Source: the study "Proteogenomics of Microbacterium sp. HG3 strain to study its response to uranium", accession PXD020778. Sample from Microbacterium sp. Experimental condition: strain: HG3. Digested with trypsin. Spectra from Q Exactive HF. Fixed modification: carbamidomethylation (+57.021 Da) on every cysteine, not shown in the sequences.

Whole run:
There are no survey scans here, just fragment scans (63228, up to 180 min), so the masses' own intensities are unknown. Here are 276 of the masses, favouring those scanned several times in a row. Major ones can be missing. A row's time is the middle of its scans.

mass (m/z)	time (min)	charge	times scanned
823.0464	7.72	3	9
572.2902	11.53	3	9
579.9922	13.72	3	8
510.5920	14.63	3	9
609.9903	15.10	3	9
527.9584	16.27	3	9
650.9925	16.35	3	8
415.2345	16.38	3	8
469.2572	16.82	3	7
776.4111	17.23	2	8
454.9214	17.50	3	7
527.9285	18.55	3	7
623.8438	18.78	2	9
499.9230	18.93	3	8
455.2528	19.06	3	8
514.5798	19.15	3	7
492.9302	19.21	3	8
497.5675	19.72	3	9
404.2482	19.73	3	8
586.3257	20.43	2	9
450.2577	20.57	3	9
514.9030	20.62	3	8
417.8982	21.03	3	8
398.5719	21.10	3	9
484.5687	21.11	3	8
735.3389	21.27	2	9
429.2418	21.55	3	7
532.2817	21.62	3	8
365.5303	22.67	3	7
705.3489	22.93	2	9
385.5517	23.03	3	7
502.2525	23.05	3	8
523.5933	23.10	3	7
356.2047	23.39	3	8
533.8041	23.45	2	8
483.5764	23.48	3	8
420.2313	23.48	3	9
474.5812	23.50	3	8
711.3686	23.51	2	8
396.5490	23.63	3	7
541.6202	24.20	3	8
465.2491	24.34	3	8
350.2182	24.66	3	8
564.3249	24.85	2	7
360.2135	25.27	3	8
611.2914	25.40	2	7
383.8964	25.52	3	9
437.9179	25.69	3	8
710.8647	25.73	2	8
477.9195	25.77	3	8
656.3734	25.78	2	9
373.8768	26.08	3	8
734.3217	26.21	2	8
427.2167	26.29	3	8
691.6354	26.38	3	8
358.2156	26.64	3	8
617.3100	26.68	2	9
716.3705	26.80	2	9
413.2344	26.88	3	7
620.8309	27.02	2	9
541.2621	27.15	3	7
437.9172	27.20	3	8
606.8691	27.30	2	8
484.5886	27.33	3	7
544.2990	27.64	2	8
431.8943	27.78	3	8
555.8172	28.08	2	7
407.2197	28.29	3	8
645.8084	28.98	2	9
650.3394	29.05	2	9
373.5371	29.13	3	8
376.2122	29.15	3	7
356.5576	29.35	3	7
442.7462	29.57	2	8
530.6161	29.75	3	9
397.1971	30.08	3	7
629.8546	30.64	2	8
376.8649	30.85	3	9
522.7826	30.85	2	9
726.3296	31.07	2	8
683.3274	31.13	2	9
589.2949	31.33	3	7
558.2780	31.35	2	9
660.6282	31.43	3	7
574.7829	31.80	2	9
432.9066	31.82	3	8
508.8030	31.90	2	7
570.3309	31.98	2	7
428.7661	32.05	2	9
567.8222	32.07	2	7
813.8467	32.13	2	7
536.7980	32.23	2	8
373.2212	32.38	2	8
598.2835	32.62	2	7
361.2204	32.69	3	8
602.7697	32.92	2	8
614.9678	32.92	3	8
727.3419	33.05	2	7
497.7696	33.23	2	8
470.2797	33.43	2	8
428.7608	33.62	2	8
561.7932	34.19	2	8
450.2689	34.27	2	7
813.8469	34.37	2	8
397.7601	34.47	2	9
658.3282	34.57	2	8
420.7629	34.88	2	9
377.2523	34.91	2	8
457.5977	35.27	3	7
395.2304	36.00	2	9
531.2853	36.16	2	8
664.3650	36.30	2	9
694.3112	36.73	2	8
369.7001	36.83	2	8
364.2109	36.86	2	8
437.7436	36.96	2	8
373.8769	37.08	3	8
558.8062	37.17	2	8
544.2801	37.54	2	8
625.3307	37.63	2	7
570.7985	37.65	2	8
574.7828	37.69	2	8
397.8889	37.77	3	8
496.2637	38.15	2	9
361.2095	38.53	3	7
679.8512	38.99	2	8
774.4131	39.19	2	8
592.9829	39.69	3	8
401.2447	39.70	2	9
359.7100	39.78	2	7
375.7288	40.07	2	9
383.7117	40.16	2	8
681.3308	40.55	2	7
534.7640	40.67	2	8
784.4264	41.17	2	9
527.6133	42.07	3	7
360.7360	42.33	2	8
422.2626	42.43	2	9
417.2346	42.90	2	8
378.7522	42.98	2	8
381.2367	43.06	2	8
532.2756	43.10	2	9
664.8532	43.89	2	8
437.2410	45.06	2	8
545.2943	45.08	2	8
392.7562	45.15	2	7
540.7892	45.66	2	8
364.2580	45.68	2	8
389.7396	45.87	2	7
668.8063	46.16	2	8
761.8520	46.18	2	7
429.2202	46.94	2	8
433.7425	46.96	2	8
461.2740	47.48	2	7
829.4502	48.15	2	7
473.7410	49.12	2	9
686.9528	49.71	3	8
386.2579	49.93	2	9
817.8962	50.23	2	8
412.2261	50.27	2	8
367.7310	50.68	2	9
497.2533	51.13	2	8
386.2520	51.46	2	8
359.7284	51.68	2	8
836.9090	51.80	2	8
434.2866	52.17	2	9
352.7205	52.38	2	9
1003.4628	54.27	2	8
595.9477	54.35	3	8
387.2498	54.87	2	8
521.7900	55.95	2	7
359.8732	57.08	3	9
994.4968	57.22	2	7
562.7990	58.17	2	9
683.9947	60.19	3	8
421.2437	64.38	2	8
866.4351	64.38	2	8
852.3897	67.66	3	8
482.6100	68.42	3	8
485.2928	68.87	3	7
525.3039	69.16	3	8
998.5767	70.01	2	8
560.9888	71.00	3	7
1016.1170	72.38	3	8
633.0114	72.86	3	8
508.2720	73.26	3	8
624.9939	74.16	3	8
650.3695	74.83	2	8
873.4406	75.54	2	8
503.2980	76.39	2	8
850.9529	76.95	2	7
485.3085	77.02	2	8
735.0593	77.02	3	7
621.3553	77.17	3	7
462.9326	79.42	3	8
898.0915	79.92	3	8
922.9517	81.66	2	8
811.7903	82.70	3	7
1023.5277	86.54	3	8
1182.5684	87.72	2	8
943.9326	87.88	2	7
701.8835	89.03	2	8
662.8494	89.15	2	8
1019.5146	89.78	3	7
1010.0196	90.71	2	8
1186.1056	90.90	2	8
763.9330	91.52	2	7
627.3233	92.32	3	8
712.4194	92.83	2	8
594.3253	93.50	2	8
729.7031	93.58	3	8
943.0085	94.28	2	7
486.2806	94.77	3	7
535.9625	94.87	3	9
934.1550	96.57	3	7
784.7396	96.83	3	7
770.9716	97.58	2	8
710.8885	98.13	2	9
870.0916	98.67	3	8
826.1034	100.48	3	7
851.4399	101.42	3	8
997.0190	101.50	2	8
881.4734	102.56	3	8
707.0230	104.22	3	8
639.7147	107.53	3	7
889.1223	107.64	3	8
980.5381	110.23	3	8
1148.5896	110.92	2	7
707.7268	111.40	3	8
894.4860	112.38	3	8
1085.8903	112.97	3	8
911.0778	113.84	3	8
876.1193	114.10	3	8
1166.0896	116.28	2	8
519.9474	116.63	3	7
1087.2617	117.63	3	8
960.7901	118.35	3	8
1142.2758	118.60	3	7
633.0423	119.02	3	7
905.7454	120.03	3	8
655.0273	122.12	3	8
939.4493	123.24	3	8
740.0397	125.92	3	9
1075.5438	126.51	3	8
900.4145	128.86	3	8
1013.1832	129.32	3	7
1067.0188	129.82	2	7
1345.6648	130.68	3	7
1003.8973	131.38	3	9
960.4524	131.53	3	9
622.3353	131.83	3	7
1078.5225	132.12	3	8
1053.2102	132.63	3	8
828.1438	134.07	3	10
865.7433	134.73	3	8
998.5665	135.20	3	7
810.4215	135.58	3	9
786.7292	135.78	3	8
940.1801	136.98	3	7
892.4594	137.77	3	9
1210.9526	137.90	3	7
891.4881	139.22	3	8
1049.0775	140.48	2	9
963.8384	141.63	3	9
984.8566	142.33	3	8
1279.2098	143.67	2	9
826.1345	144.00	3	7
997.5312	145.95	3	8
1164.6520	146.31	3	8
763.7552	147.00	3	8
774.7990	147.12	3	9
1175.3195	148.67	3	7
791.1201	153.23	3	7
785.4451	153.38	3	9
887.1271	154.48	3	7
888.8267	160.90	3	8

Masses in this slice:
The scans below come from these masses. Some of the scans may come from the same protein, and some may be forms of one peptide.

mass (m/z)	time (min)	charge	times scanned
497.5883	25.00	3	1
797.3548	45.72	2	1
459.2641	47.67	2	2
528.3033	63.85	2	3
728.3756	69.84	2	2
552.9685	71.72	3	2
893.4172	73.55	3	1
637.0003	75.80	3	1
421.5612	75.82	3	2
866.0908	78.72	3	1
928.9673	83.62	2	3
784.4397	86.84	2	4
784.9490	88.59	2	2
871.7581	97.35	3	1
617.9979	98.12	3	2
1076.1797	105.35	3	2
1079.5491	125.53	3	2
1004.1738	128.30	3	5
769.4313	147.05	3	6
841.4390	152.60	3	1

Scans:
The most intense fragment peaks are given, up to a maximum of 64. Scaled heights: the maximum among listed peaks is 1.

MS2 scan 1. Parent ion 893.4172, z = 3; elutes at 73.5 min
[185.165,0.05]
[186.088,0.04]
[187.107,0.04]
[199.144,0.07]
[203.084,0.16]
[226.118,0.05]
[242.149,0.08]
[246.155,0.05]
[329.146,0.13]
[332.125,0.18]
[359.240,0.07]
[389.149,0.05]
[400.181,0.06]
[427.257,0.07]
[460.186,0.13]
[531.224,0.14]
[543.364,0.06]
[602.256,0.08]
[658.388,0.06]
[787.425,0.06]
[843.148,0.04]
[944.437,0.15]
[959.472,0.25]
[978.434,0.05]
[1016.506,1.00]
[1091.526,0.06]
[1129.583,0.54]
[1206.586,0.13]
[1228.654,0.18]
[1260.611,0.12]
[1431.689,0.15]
Assignments: b2 203.08, y2 246.16, int. AQE 329.15, y3 359.24, b4 389.15, int. AAQE 400.18, b5 460.19, b6 531.22, y5 543.36, b7 602.26, y6 658.39, y7 787.43, y9 959.47, y10 1016.51, y11 1129.58, y12 1228.65
Likeliest peptide: AMADAAAQEQTGM[Oxidation]SAVLGGDEDALLAR (99%)

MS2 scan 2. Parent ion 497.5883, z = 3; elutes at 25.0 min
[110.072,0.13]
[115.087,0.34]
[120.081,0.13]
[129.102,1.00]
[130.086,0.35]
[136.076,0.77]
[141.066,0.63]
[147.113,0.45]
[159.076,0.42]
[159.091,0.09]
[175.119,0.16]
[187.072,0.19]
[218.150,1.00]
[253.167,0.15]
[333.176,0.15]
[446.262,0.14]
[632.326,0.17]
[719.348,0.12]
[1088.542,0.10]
Assignments: nothing assigned
Likeliest peptide: unidentified

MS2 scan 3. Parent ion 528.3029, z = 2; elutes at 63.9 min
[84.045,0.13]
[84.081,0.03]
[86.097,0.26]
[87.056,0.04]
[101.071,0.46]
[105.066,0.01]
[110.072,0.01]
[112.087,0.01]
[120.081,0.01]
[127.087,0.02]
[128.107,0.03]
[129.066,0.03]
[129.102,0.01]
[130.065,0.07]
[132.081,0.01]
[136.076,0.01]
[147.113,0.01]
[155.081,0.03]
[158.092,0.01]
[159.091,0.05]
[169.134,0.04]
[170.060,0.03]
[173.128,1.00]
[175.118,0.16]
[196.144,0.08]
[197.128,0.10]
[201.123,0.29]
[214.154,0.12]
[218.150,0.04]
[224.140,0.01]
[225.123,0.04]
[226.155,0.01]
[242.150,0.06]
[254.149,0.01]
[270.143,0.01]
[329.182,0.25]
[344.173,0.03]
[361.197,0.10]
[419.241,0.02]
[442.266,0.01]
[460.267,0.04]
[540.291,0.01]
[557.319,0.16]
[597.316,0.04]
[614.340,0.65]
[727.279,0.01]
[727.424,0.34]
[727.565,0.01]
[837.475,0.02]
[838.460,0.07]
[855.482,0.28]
Assignments: imm(Q-NH3) 84.05, imm(L/I) 86.10, imm(Q) 101.07, imm(R-NH3) 112.09, int. GP-CO 127.09, int. GP 155.08, y1-NH3 158.09, imm(W) 159.09, int. PV-CO 169.13, a2 173.13, y1 175.12, int. PV 197.13, b2 201.12, int. IQ-CO 214.15, int. IQ 242.15, int. GPV 254.15, b3 329.18, y2-NH3 344.17, y2 361.20, b4 442.27, y3 460.27, y4-NH3 540.29, y4 557.32, y5-NH3 597.32, y5 614.34, y6 727.42, y7-NH3 838.46, y7 855.48
Likeliest peptide: SIQIGPVWR (99%)
From: Histidine--tRNA ligase (hisS, A0A4Y4BCP7, Microbacterium maritypicum)

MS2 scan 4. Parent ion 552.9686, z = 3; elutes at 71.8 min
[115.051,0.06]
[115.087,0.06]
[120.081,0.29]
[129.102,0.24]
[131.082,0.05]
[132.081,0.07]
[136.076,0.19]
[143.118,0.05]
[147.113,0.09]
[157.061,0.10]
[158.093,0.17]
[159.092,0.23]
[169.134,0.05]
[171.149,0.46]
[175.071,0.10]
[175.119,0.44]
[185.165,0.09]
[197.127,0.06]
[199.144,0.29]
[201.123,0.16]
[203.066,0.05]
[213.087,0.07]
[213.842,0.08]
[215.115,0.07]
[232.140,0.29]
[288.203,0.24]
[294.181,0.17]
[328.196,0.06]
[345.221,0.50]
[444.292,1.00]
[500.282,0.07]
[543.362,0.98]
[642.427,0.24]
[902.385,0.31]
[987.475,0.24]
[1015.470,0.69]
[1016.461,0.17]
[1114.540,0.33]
Assignments: y1-NH3 158.09, int. VV-CO 171.15, a2 175.07, y1 175.12, int. VV 199.14, b2 203.07, y2-NH3 215.12, y2 232.14, y3-NH3 328.20, y3 345.22, y4 444.29, y5 543.36, y6 642.43, b8 902.39, a9 987.48, b9 1015.47, b10 1114.54
Likeliest peptide: SDDLREEGLVVVLGR (99%)

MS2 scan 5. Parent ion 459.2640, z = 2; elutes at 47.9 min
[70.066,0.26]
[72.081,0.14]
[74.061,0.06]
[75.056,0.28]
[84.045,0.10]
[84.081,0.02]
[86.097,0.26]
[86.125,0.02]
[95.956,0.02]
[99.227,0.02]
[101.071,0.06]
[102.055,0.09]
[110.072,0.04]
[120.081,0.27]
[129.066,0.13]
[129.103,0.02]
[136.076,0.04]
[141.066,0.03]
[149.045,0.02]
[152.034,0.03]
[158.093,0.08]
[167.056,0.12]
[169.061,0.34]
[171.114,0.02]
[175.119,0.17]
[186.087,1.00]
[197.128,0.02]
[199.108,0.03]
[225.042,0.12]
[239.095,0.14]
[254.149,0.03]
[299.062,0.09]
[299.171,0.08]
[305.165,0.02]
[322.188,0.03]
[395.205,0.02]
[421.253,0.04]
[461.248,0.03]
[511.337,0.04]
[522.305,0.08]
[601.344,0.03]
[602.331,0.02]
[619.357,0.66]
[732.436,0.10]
Assignments: imm(P) 70.07, imm(V) 72.08, imm(T) 74.06, imm(Q-NH3) 84.05, imm(L/I) 86.10, imm(Q) 101.07, imm(F) 120.08, a2 158.09, b2-NH3 169.06, int. PT-CO 171.11, y1 175.12, b2 186.09, int. PT 199.11, b3 299.17, y2-NH3 305.17, y2 322.19, y3 421.25, y4 522.31, y5-H2O 601.34, y5-NH3 602.33, y5 619.36, y6 732.44
Likeliest peptide: GQLPTVFR (99%)
From: Histidine--tRNA ligase (hisS, A0A4Y4BCP7, Microbacterium maritypicum)

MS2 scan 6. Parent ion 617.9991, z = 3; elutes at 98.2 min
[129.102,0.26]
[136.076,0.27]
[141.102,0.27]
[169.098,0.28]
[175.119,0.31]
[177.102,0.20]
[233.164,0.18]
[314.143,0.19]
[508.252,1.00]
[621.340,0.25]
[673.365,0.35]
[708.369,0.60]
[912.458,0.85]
Assignments: int. PA-CO 141.10, int. PA 169.10, y1 175.12, a2 233.16, y4 508.25, y5 621.34, b6 673.37, y6 708.37, y8 912.46
Likeliest peptide: FLGQQVPAVGFSLGFER (90%)
From: Histidine--tRNA ligase (hisS, A0A4Y4BCP7, Microbacterium maritypicum)

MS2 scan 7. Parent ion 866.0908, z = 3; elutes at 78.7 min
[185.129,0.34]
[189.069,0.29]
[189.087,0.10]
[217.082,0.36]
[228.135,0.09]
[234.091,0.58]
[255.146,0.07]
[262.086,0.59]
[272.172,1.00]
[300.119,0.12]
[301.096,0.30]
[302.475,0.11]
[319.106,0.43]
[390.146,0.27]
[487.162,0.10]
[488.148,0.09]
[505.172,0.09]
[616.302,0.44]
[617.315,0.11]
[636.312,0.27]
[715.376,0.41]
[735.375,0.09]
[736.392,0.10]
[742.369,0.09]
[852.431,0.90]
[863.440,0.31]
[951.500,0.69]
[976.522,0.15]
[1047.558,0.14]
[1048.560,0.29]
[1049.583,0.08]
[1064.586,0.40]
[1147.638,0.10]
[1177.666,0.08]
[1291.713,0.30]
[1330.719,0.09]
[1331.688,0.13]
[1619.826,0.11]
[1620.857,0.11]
Assignments: nothing assigned
Likeliest peptide: not identified

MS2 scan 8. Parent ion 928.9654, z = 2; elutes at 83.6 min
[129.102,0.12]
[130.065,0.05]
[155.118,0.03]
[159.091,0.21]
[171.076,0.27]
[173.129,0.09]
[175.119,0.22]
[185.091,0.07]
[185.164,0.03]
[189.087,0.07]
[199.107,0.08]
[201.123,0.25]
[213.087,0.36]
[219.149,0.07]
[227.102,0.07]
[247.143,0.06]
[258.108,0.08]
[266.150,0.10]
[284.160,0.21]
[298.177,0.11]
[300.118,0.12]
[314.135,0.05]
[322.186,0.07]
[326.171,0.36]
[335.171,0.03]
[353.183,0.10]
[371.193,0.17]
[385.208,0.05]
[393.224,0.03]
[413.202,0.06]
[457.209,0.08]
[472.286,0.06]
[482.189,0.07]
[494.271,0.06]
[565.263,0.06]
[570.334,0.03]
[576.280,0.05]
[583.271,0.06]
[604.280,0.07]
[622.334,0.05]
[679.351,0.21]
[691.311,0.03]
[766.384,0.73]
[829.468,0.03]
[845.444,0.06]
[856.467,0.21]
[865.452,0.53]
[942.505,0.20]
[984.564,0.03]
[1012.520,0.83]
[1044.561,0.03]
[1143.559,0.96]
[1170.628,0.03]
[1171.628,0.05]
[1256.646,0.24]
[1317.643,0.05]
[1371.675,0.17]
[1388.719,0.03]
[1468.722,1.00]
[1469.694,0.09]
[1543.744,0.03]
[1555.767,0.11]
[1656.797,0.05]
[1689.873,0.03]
Assignments: int. ST-H2O 171.08, a2 173.13, y1 175.12, int. SP 185.09, int. ST 189.09, b2 201.12, int. PD 213.09, int. FV-CO 219.15, int. FV 247.14, b3-H2O 284.16, int. SPD 300.12, y2 322.19, int. PDI 326.17, b4-H2O 371.19, y3 393.22, int. SPDI 413.20, int. PDIM 457.21, y4 494.27, b6-H2O 583.27, int. PDIMF 604.28, y5 622.33, y6 679.35, y7 766.38, y8 865.45, y9 1012.52, y10 1143.56, y11 1256.65, y12 1371.68, y13 1468.72, y14 1555.77, y15 1656.80
Likeliest peptide: LSTSPDIMFVSGQTAFR (99%)

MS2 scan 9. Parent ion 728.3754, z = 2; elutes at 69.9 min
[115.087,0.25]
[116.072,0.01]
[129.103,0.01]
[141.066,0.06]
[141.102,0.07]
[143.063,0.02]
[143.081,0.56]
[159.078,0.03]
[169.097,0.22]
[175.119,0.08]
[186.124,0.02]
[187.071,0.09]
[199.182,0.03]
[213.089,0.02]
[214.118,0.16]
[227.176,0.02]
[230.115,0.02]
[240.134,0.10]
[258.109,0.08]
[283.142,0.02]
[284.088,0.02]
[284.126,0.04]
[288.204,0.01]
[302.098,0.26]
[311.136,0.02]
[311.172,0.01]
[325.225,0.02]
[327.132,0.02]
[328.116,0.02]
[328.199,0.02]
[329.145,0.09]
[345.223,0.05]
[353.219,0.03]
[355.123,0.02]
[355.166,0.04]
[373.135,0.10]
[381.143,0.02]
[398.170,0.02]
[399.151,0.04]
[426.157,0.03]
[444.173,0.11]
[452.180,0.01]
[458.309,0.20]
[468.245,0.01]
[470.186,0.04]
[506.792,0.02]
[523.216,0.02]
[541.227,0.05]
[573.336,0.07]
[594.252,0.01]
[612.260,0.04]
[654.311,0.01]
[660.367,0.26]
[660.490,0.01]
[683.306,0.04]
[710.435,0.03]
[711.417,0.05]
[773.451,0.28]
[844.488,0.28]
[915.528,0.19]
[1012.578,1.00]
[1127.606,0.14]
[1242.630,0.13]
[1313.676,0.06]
Assignments: a2 115.09, int. PA-CO 141.10, b2 143.08, int. AD-CO 159.08, int. PA 169.10, y1 175.12, a3 186.12, int. AD 187.07, int. DP 213.09, b3 214.12, int. PAA 240.13, int. AAD 258.11, int. DPA 284.13, y2 288.20, int. ADD 302.10, b4-H2O 311.14, int. DDP 328.12, y3-NH3 328.20, b4 329.15, y3 345.22, int. PAAL 353.22, int. AADD 373.14, int. ADDP 399.15, b5 444.17, y4 458.31, y10++ 506.79, b6-H2O 523.22, b6 541.23, y5 573.34, b7-H2O 594.25, b7 612.26, y6 660.37, b8 683.31, y7 773.45, y8 844.49, y9 915.53, y10 1012.58, y11 1127.61, y12 1242.63, y13 1313.68
Likeliest peptide: AAADDPAALSDLGLR (99%)
From: Histidine--tRNA ligase (hisS, A0A4Y4BCP7, Microbacterium maritypicum)

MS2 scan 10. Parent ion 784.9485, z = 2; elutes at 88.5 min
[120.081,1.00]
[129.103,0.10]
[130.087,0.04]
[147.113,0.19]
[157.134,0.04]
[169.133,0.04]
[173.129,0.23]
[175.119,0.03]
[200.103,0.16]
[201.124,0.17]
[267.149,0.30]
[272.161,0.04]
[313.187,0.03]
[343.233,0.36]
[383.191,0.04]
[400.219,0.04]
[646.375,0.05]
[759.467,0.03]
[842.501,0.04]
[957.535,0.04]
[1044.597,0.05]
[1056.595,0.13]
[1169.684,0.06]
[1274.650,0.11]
Assignments: y1-H2O 129.10, y1-NH3 130.09, y1 147.11, a2 173.13, int. AQ 200.10, b2 201.12, b3 272.16, int. IAQ 313.19, y3 343.23, b4-NH3 383.19, b4 400.22, y8 842.50, y9 957.54, y10 1056.60, y11 1169.68
Likeliest peptide: SIAQLVDSGELIPVK (99%)

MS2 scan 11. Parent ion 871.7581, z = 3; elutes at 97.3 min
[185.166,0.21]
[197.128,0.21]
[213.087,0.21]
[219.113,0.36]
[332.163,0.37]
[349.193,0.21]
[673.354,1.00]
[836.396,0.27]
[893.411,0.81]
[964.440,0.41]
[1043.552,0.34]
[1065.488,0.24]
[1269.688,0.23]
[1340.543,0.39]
Assignments: b2 219.11, y3-NH3 332.16, y3 349.19, y8 836.40, y9 893.41, y10 964.44, b11-H2O 1043.55, y11 1065.49, y13 1340.54
Likeliest peptide: AFTQTGVGLSVIVDCTAGDAEATMAK (90%)

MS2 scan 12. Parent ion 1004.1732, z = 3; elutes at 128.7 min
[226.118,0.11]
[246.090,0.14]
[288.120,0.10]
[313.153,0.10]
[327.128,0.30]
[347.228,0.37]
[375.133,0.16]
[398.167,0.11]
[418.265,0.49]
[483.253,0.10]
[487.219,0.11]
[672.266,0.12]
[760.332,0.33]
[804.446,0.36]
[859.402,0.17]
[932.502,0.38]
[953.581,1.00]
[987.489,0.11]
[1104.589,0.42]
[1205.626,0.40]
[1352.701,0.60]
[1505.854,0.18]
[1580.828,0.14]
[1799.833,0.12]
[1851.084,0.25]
Assignments: b2 246.09, int. DTA 288.12, y3 347.23, b3 375.13, y4 418.27, b7-NH3 672.27, b8 760.33, y8 804.45, b9 859.40, y9 932.50, y11 1104.59, y12 1205.63, y13 1352.70, y15 1580.83
Likeliest peptide: MNETAAAAVAGTATVADIFTTAQDTAVASLK (90%)

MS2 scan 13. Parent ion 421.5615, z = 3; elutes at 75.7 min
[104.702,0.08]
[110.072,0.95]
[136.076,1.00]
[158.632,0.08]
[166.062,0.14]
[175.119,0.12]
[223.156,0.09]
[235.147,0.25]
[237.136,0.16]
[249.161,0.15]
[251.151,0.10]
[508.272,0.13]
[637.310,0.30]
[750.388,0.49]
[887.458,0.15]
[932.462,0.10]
Assignments: imm(H) 110.07, imm(Y) 136.08, y1 175.12, int. HL-CO 223.16, int. VH 237.14, a2 249.16, int. HL 251.15, y3 508.27, y4 637.31, y5 750.39, y6 887.46
Likeliest peptide: LYVHLEWFR (99%)

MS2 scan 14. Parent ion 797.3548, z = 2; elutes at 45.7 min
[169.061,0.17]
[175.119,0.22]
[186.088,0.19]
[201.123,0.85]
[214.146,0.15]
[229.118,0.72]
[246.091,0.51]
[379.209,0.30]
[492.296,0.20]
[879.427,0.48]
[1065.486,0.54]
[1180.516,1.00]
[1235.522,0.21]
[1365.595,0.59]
Assignments: y1 175.12, int. GQ 186.09, a2 201.12, b2 229.12, y3 379.21, y4 492.30, y7 879.43, y9 1065.49, y10 1180.52, y12 1365.60
Likeliest peptide: VEGQDGEEEELGFR (99%)

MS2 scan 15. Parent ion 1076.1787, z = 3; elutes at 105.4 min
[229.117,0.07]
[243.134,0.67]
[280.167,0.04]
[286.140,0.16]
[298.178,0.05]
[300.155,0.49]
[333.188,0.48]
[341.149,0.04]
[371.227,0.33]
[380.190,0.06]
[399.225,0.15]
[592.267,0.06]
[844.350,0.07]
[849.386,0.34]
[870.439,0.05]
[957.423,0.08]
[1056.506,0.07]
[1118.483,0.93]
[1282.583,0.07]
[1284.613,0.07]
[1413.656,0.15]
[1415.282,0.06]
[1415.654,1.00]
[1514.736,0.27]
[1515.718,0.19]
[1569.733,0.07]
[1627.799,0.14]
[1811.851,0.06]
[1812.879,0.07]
Assignments: int. VE 229.12, b2 243.13, int. VPT-H2O 280.17, int. EGV 286.14, int. VPT 298.18, b3 300.16, y3 333.19, a4 371.23, int. IEH 380.19, b4 399.23, y6 592.27, y8 849.39, y11 1118.48, y14 1415.65, y15 1514.74, y16 1627.80, b16 1811.85
Likeliest peptide: LEGVEDLDAYDIEHIVPTVPGDAWSGDGTR (90%)

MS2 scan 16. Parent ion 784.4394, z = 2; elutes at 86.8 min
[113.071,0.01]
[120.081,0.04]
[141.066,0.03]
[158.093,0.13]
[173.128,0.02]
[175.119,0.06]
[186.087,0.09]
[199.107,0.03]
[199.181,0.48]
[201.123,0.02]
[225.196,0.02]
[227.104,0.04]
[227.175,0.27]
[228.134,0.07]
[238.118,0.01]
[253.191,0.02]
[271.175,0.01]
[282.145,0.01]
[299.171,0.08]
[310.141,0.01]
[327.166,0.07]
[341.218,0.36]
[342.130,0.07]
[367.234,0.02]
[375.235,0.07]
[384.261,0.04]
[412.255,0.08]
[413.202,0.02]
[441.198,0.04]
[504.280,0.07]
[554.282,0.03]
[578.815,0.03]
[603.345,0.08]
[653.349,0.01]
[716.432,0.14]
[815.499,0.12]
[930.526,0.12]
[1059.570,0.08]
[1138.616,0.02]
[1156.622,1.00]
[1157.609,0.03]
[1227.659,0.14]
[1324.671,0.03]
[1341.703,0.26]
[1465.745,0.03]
Assignments: y1-NH3 158.09, int. SL-CO 173.13, y1 175.12, int. NA 186.09, int. PE-CO 199.11, a2 199.18, int. SL 201.12, int. PE 227.10, b2 227.18, int. IN 228.13, y2-NH3 271.18, int. INA 299.17, b3 341.22, int. PED 342.13, y3 375.24, a4 384.26, b4 412.26, int. PEDV 441.20, y4 504.28, int. PEDVL 554.28, y10++ 578.82, y5 603.35, int. PEDVLV 653.35, y6 716.43, y7 815.50, y8 930.53, y9 1059.57, y10-H2O 1138.62, y10 1156.62, y11 1227.66, y12-NH3 1324.67, y12 1341.70
Likeliest peptide: LINAPEDVLVESLR (99%)

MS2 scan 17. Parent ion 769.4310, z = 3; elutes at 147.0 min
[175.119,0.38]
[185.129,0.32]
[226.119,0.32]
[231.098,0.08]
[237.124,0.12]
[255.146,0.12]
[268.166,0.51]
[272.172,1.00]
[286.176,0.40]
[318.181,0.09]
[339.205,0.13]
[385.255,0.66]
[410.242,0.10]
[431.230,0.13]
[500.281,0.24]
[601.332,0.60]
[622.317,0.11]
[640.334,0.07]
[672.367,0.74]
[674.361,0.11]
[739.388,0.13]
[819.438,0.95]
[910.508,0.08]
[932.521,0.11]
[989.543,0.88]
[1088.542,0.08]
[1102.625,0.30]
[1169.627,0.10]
Assignments: nothing assigned
Likeliest peptide: no confident match

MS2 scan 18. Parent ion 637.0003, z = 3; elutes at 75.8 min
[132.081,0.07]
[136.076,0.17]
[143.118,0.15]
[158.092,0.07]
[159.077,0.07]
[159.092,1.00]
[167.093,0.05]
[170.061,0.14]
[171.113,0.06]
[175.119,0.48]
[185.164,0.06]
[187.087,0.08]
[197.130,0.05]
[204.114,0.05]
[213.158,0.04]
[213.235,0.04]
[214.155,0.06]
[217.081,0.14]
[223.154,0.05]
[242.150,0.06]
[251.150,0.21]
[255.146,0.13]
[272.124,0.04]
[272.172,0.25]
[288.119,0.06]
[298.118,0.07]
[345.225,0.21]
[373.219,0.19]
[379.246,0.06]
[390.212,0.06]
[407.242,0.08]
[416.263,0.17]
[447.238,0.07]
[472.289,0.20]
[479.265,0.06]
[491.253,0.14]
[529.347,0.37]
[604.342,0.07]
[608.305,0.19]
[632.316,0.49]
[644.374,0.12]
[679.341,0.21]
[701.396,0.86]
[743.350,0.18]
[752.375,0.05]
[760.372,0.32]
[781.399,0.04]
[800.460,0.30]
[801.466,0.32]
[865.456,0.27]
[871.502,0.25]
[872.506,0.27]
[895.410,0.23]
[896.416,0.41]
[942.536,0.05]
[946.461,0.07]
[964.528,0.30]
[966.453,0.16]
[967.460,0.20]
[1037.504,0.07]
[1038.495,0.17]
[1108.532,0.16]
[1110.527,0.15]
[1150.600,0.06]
Assignments: nothing assigned
Likeliest peptide: unknown
Several fragments fit a peptide of similar m/z: HLIDEATDAAAVGDLAGLR (3+, m/z 636.67): y1 175.12, b2 251.15, y3 345.23, y4 416.26, y5 529.35, b5 608.31, y6 644.37, b6 679.34, y7 701.40, y8 800.46, y9 871.50, b8 895.41, y10 942.54, b9 966.45, b11 1108.53

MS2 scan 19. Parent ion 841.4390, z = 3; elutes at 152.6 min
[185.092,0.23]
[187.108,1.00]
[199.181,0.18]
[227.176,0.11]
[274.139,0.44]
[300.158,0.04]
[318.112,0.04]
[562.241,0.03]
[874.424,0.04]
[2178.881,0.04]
Assignments: int. SP 185.09, y2 187.11, a2 199.18, b2 227.18, y3 274.14, int. IAD 300.16, int. ADM 318.11, b8 874.42
Likeliest peptide: LIADMMQALNASGELVLDHLISPA (60%)

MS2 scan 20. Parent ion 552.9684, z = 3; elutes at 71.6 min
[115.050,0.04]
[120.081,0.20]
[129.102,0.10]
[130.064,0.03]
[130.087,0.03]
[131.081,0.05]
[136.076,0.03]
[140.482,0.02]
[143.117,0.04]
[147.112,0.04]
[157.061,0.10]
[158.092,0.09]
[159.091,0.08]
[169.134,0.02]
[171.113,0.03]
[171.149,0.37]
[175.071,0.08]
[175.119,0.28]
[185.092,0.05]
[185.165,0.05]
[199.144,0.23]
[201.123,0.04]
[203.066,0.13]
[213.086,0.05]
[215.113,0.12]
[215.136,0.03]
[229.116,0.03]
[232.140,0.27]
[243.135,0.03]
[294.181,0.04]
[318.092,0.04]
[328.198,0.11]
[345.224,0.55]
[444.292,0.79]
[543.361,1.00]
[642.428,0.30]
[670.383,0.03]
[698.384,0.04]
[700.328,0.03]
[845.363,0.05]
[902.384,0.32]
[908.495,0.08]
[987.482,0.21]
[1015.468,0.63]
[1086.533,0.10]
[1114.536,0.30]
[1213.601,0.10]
Same precursor as scan 4 and at about the same time. The peaks in common include scan 4's b9, b10, y1, y2, y3, y4, y5 and y6.
Assignments: int. GL-CO 143.12, y1-NH3 158.09, int. GL 171.11, int. VV-CO 171.15, a2 175.07, y1 175.12, int. VV 199.14, int. DL-CO 201.12, b2 203.07, y2-NH3 215.11, int. DL 229.12, y2 232.14, b3 318.09, y3-NH3 328.20, y3 345.22, y4 444.29, y5 543.36, y6 642.43, b7 845.36, b8 902.38, b9 1015.47, b10 1114.54, b11 1213.60
Likeliest peptide: SDDLREEGLVVVLGR (99%)

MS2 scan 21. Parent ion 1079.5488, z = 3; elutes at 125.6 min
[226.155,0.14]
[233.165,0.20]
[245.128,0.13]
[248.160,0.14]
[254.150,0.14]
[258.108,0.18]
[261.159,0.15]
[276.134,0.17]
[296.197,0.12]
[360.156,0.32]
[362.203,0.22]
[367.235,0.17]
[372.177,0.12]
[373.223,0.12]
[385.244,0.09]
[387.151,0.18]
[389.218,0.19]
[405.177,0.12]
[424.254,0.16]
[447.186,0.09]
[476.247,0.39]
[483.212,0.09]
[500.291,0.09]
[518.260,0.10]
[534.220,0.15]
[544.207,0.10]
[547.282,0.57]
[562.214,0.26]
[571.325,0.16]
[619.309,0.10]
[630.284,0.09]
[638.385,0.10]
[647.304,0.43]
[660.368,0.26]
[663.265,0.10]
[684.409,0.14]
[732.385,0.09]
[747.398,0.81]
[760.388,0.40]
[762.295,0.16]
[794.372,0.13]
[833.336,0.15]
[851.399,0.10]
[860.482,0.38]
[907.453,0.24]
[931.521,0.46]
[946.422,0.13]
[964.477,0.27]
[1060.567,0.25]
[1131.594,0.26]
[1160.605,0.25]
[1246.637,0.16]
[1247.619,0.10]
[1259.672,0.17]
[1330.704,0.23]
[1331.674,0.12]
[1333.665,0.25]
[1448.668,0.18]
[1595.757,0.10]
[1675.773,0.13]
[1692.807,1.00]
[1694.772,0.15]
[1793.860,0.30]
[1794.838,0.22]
Assignments: a2 233.17, int. PF 245.13, y2 248.16, int. GPV 254.15, int. QE 258.11, b2 261.16, int. FQ 276.13, int. PVV 296.20, int. PFD 360.16, y3 362.20, int. PVVA 367.24, int. EEI 372.18, int. VAIT 385.24, int. QEE 387.15, b3 389.22, int. FQE 405.18, int. PFDS 447.19, y4 476.25, b4 518.26, int. FQEE 534.22, y5 547.28, int. PFDSD 562.21, a5 619.31, b5-NH3 630.28, b5 647.30, y6 660.37, y7 747.40, b6 760.39, y8 860.48, b7 907.45, y9 931.52, b8 964.48, y10 1060.57, y11 1131.59, b10 1160.61, y12 1246.64, b11 1259.67, b12 1330.70, y13 1333.67, y15 1595.76, y16-NH3 1675.77, y16 1692.81, y17 1793.86
Likeliest peptide: IFQEEIFGPVVAITPFDSDAEALSLANNTK (99%)

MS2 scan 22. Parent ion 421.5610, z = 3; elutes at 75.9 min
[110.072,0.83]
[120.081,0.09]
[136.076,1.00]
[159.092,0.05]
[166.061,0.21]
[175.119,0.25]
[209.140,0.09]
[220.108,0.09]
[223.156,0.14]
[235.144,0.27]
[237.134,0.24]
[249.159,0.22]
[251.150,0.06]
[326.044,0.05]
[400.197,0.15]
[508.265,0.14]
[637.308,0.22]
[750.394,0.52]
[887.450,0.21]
Same precursor as scan 13 and at about the same time. The peaks in common include scan 13's y1, y3, y4, y5 and y6.
Assignments: imm(H) 110.07, imm(F) 120.08, imm(Y) 136.08, imm(W) 159.09, y1 175.12, int. VH-CO 209.14, int. HL-CO 223.16, int. VH 237.13, a2 249.16, int. HL 251.15, int. YVH 400.20, y3 508.27, y4 637.31, y5 750.39, y6 887.45
Likeliest peptide: LYVHLEWFR (99%)

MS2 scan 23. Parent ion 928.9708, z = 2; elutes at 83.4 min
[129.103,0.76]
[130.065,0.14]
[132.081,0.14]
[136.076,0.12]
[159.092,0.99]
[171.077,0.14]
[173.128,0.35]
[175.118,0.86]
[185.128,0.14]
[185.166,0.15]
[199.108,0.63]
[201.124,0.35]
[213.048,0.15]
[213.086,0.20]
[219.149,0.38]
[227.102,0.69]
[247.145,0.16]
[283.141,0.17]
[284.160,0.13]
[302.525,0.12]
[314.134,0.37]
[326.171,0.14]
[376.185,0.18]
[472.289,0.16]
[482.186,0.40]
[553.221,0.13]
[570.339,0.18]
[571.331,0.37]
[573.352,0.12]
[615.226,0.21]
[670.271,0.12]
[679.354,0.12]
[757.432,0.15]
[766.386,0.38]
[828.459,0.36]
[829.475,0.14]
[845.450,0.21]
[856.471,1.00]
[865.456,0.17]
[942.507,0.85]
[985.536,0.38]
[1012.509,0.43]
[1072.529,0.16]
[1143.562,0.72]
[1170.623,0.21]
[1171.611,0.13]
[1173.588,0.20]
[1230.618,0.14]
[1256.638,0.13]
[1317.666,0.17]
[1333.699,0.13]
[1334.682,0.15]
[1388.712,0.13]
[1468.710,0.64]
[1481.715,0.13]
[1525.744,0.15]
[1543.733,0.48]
The same precursor as scan 8 and at about the same time. Shared peaks include scan 8's y1, y6, y7, y8, y9, y10, y11 and y13.
Assignments: a2 173.13, y1 175.12, b2 201.12, b3-H2O 284.16, int. PDI 326.17, y6 679.35, y7 766.39, y8 865.46, y9 1012.51, y10 1143.56, y11 1256.64, y13 1468.71
Likeliest peptide: LSTSPDIMFVSGQTAFR (90%)

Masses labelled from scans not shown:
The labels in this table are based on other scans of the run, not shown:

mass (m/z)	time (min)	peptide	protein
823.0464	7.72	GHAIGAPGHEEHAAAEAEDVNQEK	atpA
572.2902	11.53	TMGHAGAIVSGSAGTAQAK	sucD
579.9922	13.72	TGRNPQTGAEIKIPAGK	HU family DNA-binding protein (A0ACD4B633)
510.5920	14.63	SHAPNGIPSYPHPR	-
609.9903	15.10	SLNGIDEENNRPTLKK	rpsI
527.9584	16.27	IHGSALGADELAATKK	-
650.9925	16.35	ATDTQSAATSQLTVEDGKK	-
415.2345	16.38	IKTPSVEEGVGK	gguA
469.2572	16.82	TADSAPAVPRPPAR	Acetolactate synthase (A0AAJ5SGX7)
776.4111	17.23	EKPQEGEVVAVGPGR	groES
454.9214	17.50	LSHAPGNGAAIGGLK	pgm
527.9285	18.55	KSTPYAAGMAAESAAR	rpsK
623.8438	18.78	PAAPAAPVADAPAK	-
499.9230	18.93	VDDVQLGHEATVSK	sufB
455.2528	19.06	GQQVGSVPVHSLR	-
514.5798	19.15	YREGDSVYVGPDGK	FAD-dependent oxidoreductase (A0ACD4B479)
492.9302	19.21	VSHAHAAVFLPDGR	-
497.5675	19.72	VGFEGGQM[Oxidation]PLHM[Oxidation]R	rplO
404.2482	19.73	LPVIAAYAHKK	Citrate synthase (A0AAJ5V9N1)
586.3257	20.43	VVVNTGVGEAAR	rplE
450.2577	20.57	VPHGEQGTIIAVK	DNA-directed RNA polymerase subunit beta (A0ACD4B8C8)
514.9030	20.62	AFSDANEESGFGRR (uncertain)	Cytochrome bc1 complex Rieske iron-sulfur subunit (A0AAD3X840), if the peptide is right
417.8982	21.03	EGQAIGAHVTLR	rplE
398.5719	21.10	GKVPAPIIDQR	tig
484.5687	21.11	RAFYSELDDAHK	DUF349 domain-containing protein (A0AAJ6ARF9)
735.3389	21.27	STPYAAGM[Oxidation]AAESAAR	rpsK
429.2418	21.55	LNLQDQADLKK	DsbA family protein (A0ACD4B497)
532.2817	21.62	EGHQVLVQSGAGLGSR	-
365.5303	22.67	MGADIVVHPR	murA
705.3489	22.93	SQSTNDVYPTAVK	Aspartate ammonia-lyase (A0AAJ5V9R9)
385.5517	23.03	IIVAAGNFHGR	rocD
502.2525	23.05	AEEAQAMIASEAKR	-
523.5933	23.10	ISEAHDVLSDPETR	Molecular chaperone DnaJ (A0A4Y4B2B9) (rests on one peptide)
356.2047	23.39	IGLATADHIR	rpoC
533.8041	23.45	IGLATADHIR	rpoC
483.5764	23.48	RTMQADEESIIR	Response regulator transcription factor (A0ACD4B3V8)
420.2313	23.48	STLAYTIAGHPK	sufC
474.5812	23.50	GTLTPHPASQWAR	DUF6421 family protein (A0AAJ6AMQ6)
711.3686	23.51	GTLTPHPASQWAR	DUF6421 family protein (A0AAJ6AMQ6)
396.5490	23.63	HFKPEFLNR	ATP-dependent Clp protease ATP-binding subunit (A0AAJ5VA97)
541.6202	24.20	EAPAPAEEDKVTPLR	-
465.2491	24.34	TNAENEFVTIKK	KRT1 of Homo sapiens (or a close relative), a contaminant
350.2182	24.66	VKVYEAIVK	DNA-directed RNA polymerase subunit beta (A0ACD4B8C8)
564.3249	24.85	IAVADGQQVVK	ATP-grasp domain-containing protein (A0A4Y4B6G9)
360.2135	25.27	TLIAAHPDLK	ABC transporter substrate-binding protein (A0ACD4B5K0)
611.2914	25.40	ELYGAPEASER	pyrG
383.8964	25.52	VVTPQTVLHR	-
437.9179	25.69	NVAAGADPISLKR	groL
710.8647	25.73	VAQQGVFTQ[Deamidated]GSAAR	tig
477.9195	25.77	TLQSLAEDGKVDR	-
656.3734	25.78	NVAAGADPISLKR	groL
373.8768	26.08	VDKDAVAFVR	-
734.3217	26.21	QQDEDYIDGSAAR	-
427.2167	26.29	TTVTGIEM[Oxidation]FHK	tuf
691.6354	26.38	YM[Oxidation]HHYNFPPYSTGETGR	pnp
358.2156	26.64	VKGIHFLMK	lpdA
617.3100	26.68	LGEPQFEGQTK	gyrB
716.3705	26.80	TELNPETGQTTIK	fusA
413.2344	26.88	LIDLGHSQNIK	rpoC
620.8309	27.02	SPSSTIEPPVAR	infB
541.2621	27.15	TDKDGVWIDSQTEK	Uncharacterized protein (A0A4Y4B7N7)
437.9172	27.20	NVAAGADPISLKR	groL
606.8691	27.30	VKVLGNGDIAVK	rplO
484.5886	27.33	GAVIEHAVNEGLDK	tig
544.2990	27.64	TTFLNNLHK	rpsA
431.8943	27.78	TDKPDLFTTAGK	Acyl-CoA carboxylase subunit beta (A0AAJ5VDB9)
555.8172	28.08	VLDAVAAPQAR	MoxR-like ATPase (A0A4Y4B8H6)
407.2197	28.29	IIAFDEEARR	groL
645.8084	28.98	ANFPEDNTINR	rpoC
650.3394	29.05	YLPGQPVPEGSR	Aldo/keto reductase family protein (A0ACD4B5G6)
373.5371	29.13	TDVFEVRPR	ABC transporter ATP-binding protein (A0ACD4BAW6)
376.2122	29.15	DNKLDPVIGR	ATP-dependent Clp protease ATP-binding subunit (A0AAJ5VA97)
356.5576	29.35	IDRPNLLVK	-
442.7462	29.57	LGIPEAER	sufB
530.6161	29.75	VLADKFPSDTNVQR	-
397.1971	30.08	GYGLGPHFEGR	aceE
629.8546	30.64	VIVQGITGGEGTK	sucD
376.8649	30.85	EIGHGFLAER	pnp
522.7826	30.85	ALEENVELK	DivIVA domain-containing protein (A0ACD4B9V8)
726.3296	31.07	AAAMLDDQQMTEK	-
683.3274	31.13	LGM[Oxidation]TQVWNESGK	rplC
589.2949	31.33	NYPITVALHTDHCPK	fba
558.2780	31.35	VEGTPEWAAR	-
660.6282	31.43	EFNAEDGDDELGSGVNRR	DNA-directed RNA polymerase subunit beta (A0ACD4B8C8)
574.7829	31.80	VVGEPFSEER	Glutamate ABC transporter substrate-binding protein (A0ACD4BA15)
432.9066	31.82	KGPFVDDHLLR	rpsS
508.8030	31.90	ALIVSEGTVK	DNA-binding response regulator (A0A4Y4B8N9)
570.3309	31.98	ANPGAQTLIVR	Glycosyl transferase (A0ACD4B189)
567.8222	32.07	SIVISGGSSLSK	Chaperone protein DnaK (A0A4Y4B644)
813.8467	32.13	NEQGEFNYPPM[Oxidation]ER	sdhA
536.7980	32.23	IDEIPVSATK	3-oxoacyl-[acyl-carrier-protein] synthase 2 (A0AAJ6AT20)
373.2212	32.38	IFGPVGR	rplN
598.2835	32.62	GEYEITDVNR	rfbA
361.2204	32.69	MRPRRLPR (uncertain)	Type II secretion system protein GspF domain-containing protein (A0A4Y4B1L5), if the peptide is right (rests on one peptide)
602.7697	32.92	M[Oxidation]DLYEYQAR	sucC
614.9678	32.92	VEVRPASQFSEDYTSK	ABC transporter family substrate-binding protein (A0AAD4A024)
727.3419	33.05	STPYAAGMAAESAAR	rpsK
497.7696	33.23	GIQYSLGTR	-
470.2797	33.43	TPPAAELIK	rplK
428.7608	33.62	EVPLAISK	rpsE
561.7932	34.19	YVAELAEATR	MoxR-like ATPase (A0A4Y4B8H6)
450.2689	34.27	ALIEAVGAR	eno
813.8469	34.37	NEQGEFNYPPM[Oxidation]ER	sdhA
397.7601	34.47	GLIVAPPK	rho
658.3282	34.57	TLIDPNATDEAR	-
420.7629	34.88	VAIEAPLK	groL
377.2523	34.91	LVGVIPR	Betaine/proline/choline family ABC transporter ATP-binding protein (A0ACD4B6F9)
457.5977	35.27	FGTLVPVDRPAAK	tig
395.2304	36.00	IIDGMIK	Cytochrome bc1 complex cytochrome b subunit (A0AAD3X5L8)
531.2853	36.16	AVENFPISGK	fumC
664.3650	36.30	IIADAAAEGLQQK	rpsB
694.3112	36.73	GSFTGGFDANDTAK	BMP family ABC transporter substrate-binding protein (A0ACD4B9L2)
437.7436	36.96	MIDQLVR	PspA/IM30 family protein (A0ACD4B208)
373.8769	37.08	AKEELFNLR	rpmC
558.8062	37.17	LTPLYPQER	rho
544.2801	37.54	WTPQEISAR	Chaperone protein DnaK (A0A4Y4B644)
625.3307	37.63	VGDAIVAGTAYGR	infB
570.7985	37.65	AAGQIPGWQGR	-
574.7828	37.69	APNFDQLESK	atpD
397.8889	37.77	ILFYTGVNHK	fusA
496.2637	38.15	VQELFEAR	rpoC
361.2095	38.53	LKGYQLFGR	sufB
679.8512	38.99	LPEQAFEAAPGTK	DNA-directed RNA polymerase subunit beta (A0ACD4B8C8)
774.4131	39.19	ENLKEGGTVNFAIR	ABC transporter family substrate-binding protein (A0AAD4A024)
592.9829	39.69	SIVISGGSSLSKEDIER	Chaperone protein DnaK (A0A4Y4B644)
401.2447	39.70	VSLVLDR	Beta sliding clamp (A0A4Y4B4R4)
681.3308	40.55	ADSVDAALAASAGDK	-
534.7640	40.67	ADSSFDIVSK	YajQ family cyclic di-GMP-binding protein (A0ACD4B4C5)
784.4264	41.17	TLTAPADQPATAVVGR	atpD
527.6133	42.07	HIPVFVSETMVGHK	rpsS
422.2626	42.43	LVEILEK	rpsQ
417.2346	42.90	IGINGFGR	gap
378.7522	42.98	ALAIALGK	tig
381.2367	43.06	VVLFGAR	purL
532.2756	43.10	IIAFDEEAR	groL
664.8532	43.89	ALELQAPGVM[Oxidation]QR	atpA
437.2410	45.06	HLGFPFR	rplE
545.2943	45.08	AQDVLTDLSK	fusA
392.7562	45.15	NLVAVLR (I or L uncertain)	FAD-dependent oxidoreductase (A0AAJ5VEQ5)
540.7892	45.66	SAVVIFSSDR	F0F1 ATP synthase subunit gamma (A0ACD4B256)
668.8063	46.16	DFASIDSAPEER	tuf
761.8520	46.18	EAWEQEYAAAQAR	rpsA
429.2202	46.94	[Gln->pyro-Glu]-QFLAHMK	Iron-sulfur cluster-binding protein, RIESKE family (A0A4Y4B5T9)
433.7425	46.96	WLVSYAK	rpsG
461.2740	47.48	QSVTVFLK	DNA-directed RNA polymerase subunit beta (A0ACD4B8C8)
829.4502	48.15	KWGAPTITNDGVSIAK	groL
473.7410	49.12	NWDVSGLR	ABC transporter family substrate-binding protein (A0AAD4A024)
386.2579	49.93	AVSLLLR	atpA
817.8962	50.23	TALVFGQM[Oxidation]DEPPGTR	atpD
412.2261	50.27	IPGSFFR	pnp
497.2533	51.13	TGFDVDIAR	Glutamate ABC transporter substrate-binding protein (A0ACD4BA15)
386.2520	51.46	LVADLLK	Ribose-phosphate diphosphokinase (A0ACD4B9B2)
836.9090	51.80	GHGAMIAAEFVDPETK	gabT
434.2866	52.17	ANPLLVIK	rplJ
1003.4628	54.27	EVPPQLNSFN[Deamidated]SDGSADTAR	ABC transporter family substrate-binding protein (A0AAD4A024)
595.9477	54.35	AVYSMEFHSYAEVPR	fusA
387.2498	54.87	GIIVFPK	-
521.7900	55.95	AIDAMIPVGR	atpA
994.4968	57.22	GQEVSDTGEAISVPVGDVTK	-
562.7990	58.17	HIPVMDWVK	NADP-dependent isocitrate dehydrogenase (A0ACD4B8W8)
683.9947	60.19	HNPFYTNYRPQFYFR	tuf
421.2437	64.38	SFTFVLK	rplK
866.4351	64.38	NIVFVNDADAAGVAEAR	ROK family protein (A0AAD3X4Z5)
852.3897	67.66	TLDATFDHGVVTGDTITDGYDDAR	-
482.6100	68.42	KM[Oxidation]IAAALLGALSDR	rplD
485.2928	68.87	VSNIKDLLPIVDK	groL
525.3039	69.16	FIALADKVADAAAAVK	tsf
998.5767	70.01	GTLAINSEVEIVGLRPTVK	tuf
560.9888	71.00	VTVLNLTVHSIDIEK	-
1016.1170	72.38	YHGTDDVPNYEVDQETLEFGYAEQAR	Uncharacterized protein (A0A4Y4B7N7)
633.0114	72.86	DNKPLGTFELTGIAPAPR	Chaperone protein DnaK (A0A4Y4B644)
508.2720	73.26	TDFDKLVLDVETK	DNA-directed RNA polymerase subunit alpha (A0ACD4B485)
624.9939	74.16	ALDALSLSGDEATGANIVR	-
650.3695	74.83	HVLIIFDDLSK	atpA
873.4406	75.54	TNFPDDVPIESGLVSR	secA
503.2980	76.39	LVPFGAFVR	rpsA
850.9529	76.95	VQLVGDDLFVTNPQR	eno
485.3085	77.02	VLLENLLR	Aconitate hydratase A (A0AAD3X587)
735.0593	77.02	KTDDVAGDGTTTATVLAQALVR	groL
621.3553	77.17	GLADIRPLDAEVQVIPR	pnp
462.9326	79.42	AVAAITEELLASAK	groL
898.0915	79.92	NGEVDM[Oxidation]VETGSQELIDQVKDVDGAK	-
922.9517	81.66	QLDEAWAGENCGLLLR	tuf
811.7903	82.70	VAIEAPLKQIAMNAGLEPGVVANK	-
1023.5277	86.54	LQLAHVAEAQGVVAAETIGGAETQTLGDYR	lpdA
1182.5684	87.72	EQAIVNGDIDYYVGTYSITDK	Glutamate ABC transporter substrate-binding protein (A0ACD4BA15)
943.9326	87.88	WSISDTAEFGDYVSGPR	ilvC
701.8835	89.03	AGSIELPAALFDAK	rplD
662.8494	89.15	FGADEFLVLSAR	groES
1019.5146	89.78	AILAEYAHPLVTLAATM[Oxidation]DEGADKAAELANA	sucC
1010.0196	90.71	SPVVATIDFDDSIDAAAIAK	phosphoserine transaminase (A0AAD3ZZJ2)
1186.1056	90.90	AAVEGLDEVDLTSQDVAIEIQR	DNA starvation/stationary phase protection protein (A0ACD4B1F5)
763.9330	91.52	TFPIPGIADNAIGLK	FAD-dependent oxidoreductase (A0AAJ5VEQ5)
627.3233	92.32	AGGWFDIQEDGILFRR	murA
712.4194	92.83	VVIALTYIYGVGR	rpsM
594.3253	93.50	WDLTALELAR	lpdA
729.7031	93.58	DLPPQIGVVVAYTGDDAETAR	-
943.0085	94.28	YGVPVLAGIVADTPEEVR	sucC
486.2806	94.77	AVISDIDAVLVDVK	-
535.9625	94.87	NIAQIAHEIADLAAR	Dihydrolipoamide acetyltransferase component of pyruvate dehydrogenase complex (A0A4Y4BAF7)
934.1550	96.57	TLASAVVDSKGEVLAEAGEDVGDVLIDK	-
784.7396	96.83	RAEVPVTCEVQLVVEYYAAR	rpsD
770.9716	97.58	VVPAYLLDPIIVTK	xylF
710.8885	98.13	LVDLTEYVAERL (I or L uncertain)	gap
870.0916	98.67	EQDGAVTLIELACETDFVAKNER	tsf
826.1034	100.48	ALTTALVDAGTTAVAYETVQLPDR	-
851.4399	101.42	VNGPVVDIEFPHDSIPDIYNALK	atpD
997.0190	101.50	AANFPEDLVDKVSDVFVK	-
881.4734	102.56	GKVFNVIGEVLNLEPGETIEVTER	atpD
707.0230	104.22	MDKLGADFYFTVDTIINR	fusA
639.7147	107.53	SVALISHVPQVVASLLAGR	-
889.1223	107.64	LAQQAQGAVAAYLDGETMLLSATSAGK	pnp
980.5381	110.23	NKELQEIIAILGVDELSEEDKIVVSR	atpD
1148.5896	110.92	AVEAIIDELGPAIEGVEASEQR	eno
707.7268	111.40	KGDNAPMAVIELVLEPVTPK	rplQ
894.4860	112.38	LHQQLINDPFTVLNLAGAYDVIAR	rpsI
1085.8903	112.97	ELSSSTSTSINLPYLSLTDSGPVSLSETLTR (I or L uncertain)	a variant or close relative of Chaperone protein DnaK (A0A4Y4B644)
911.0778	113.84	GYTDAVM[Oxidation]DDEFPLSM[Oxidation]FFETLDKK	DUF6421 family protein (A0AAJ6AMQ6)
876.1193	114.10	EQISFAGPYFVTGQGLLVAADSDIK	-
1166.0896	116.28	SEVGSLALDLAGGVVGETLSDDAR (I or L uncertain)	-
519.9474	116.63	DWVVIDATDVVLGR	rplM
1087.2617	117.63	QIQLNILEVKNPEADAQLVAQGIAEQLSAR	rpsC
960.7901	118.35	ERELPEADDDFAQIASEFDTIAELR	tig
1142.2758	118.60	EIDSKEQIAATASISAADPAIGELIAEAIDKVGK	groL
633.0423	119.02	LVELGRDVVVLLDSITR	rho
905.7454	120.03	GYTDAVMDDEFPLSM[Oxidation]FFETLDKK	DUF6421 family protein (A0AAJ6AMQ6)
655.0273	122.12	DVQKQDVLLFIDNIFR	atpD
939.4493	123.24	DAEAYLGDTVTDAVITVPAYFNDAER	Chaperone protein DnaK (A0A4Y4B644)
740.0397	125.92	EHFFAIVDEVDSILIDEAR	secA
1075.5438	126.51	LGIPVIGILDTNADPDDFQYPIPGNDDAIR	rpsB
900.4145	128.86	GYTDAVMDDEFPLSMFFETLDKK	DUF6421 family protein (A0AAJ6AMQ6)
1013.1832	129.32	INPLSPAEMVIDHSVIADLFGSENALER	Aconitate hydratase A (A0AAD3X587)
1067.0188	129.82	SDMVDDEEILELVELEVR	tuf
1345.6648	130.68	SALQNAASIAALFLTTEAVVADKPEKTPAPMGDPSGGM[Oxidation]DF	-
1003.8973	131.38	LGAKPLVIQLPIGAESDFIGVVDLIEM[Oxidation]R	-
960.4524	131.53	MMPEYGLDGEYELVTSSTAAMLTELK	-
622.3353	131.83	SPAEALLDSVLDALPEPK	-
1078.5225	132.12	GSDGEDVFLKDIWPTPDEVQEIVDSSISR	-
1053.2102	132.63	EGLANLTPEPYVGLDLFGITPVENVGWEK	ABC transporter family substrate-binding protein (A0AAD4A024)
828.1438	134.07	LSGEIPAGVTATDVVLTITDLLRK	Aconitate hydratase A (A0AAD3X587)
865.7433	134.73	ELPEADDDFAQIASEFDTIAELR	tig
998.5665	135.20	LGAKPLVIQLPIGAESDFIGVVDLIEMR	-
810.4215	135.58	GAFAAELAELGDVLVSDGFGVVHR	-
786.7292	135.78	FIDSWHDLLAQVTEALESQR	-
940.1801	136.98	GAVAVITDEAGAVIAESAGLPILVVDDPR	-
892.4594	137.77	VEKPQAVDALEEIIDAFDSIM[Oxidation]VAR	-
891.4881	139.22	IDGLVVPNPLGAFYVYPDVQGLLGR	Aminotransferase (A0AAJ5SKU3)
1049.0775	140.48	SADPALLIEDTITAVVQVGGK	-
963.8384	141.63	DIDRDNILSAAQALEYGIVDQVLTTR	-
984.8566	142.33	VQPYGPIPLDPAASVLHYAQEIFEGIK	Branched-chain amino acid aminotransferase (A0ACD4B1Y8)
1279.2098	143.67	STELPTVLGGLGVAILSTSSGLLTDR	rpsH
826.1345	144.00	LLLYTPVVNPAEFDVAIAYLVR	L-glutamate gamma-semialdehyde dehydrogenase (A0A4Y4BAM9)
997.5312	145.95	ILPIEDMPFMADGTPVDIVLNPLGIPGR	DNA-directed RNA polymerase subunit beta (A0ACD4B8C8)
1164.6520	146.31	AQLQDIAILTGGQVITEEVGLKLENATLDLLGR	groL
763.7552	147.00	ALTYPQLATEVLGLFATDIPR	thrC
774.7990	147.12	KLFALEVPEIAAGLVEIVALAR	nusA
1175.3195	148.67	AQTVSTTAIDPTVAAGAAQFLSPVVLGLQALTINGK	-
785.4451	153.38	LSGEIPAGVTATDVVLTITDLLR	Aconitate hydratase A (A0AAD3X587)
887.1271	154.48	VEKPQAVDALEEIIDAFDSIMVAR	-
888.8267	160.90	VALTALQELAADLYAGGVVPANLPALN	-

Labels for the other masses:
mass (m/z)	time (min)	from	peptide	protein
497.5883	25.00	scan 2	not assigned	-
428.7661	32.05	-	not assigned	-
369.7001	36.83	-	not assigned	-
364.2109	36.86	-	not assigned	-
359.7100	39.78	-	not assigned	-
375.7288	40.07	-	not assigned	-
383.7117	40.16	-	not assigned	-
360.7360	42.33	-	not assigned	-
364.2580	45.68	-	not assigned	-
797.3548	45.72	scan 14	VEGQDGEEEELGFR	-
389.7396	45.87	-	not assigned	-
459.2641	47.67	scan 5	GQLPTVFR	hisS
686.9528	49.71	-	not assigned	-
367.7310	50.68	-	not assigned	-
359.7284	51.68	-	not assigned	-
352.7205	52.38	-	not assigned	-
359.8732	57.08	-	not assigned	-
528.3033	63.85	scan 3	SIQIGPVWR	hisS
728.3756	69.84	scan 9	AAADDPAALSDLGLR	hisS
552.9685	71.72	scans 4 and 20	SDDLREEGLVVVLGR	-
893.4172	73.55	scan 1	AMADAAAQEQTGM[Oxidation]SAVLGGDEDALLAR	-
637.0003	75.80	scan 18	not assigned	-
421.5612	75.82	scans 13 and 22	LYVHLEWFR	-
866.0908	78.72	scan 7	not assigned	-
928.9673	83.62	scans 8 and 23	LSTSPDIMFVSGQTAFR	-
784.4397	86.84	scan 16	LINAPEDVLVESLR	-
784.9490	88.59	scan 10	SIAQLVDSGELIPVK	-
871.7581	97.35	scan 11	AFTQTGVGLSVIVDCTAGDAEATMAK	-
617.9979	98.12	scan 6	FLGQQVPAVGFSLGFER	hisS
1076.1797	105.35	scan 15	LEGVEDLDAYDIEHIVPTVPGDAWSGDGTR	-
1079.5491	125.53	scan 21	IFQEEIFGPVVAITPFDSDAEALSLANNTK	-
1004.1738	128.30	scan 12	MNETAAAAVAGTATVADIFTTAQDTAVASLK	-
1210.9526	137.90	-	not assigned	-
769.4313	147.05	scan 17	not assigned	-
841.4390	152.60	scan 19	LIADMMQALNASGELVLDHLISPA (uncertain)	-
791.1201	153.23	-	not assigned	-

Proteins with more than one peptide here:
- Scans 3, 5, 6 and 9: 4 peptides of Histidine--tRNA ligase (hisS, A0A4Y4BCP7, Microbacterium maritypicum). These scans cover residues 78-92, 108-124 and 326-342 of its 425 residues.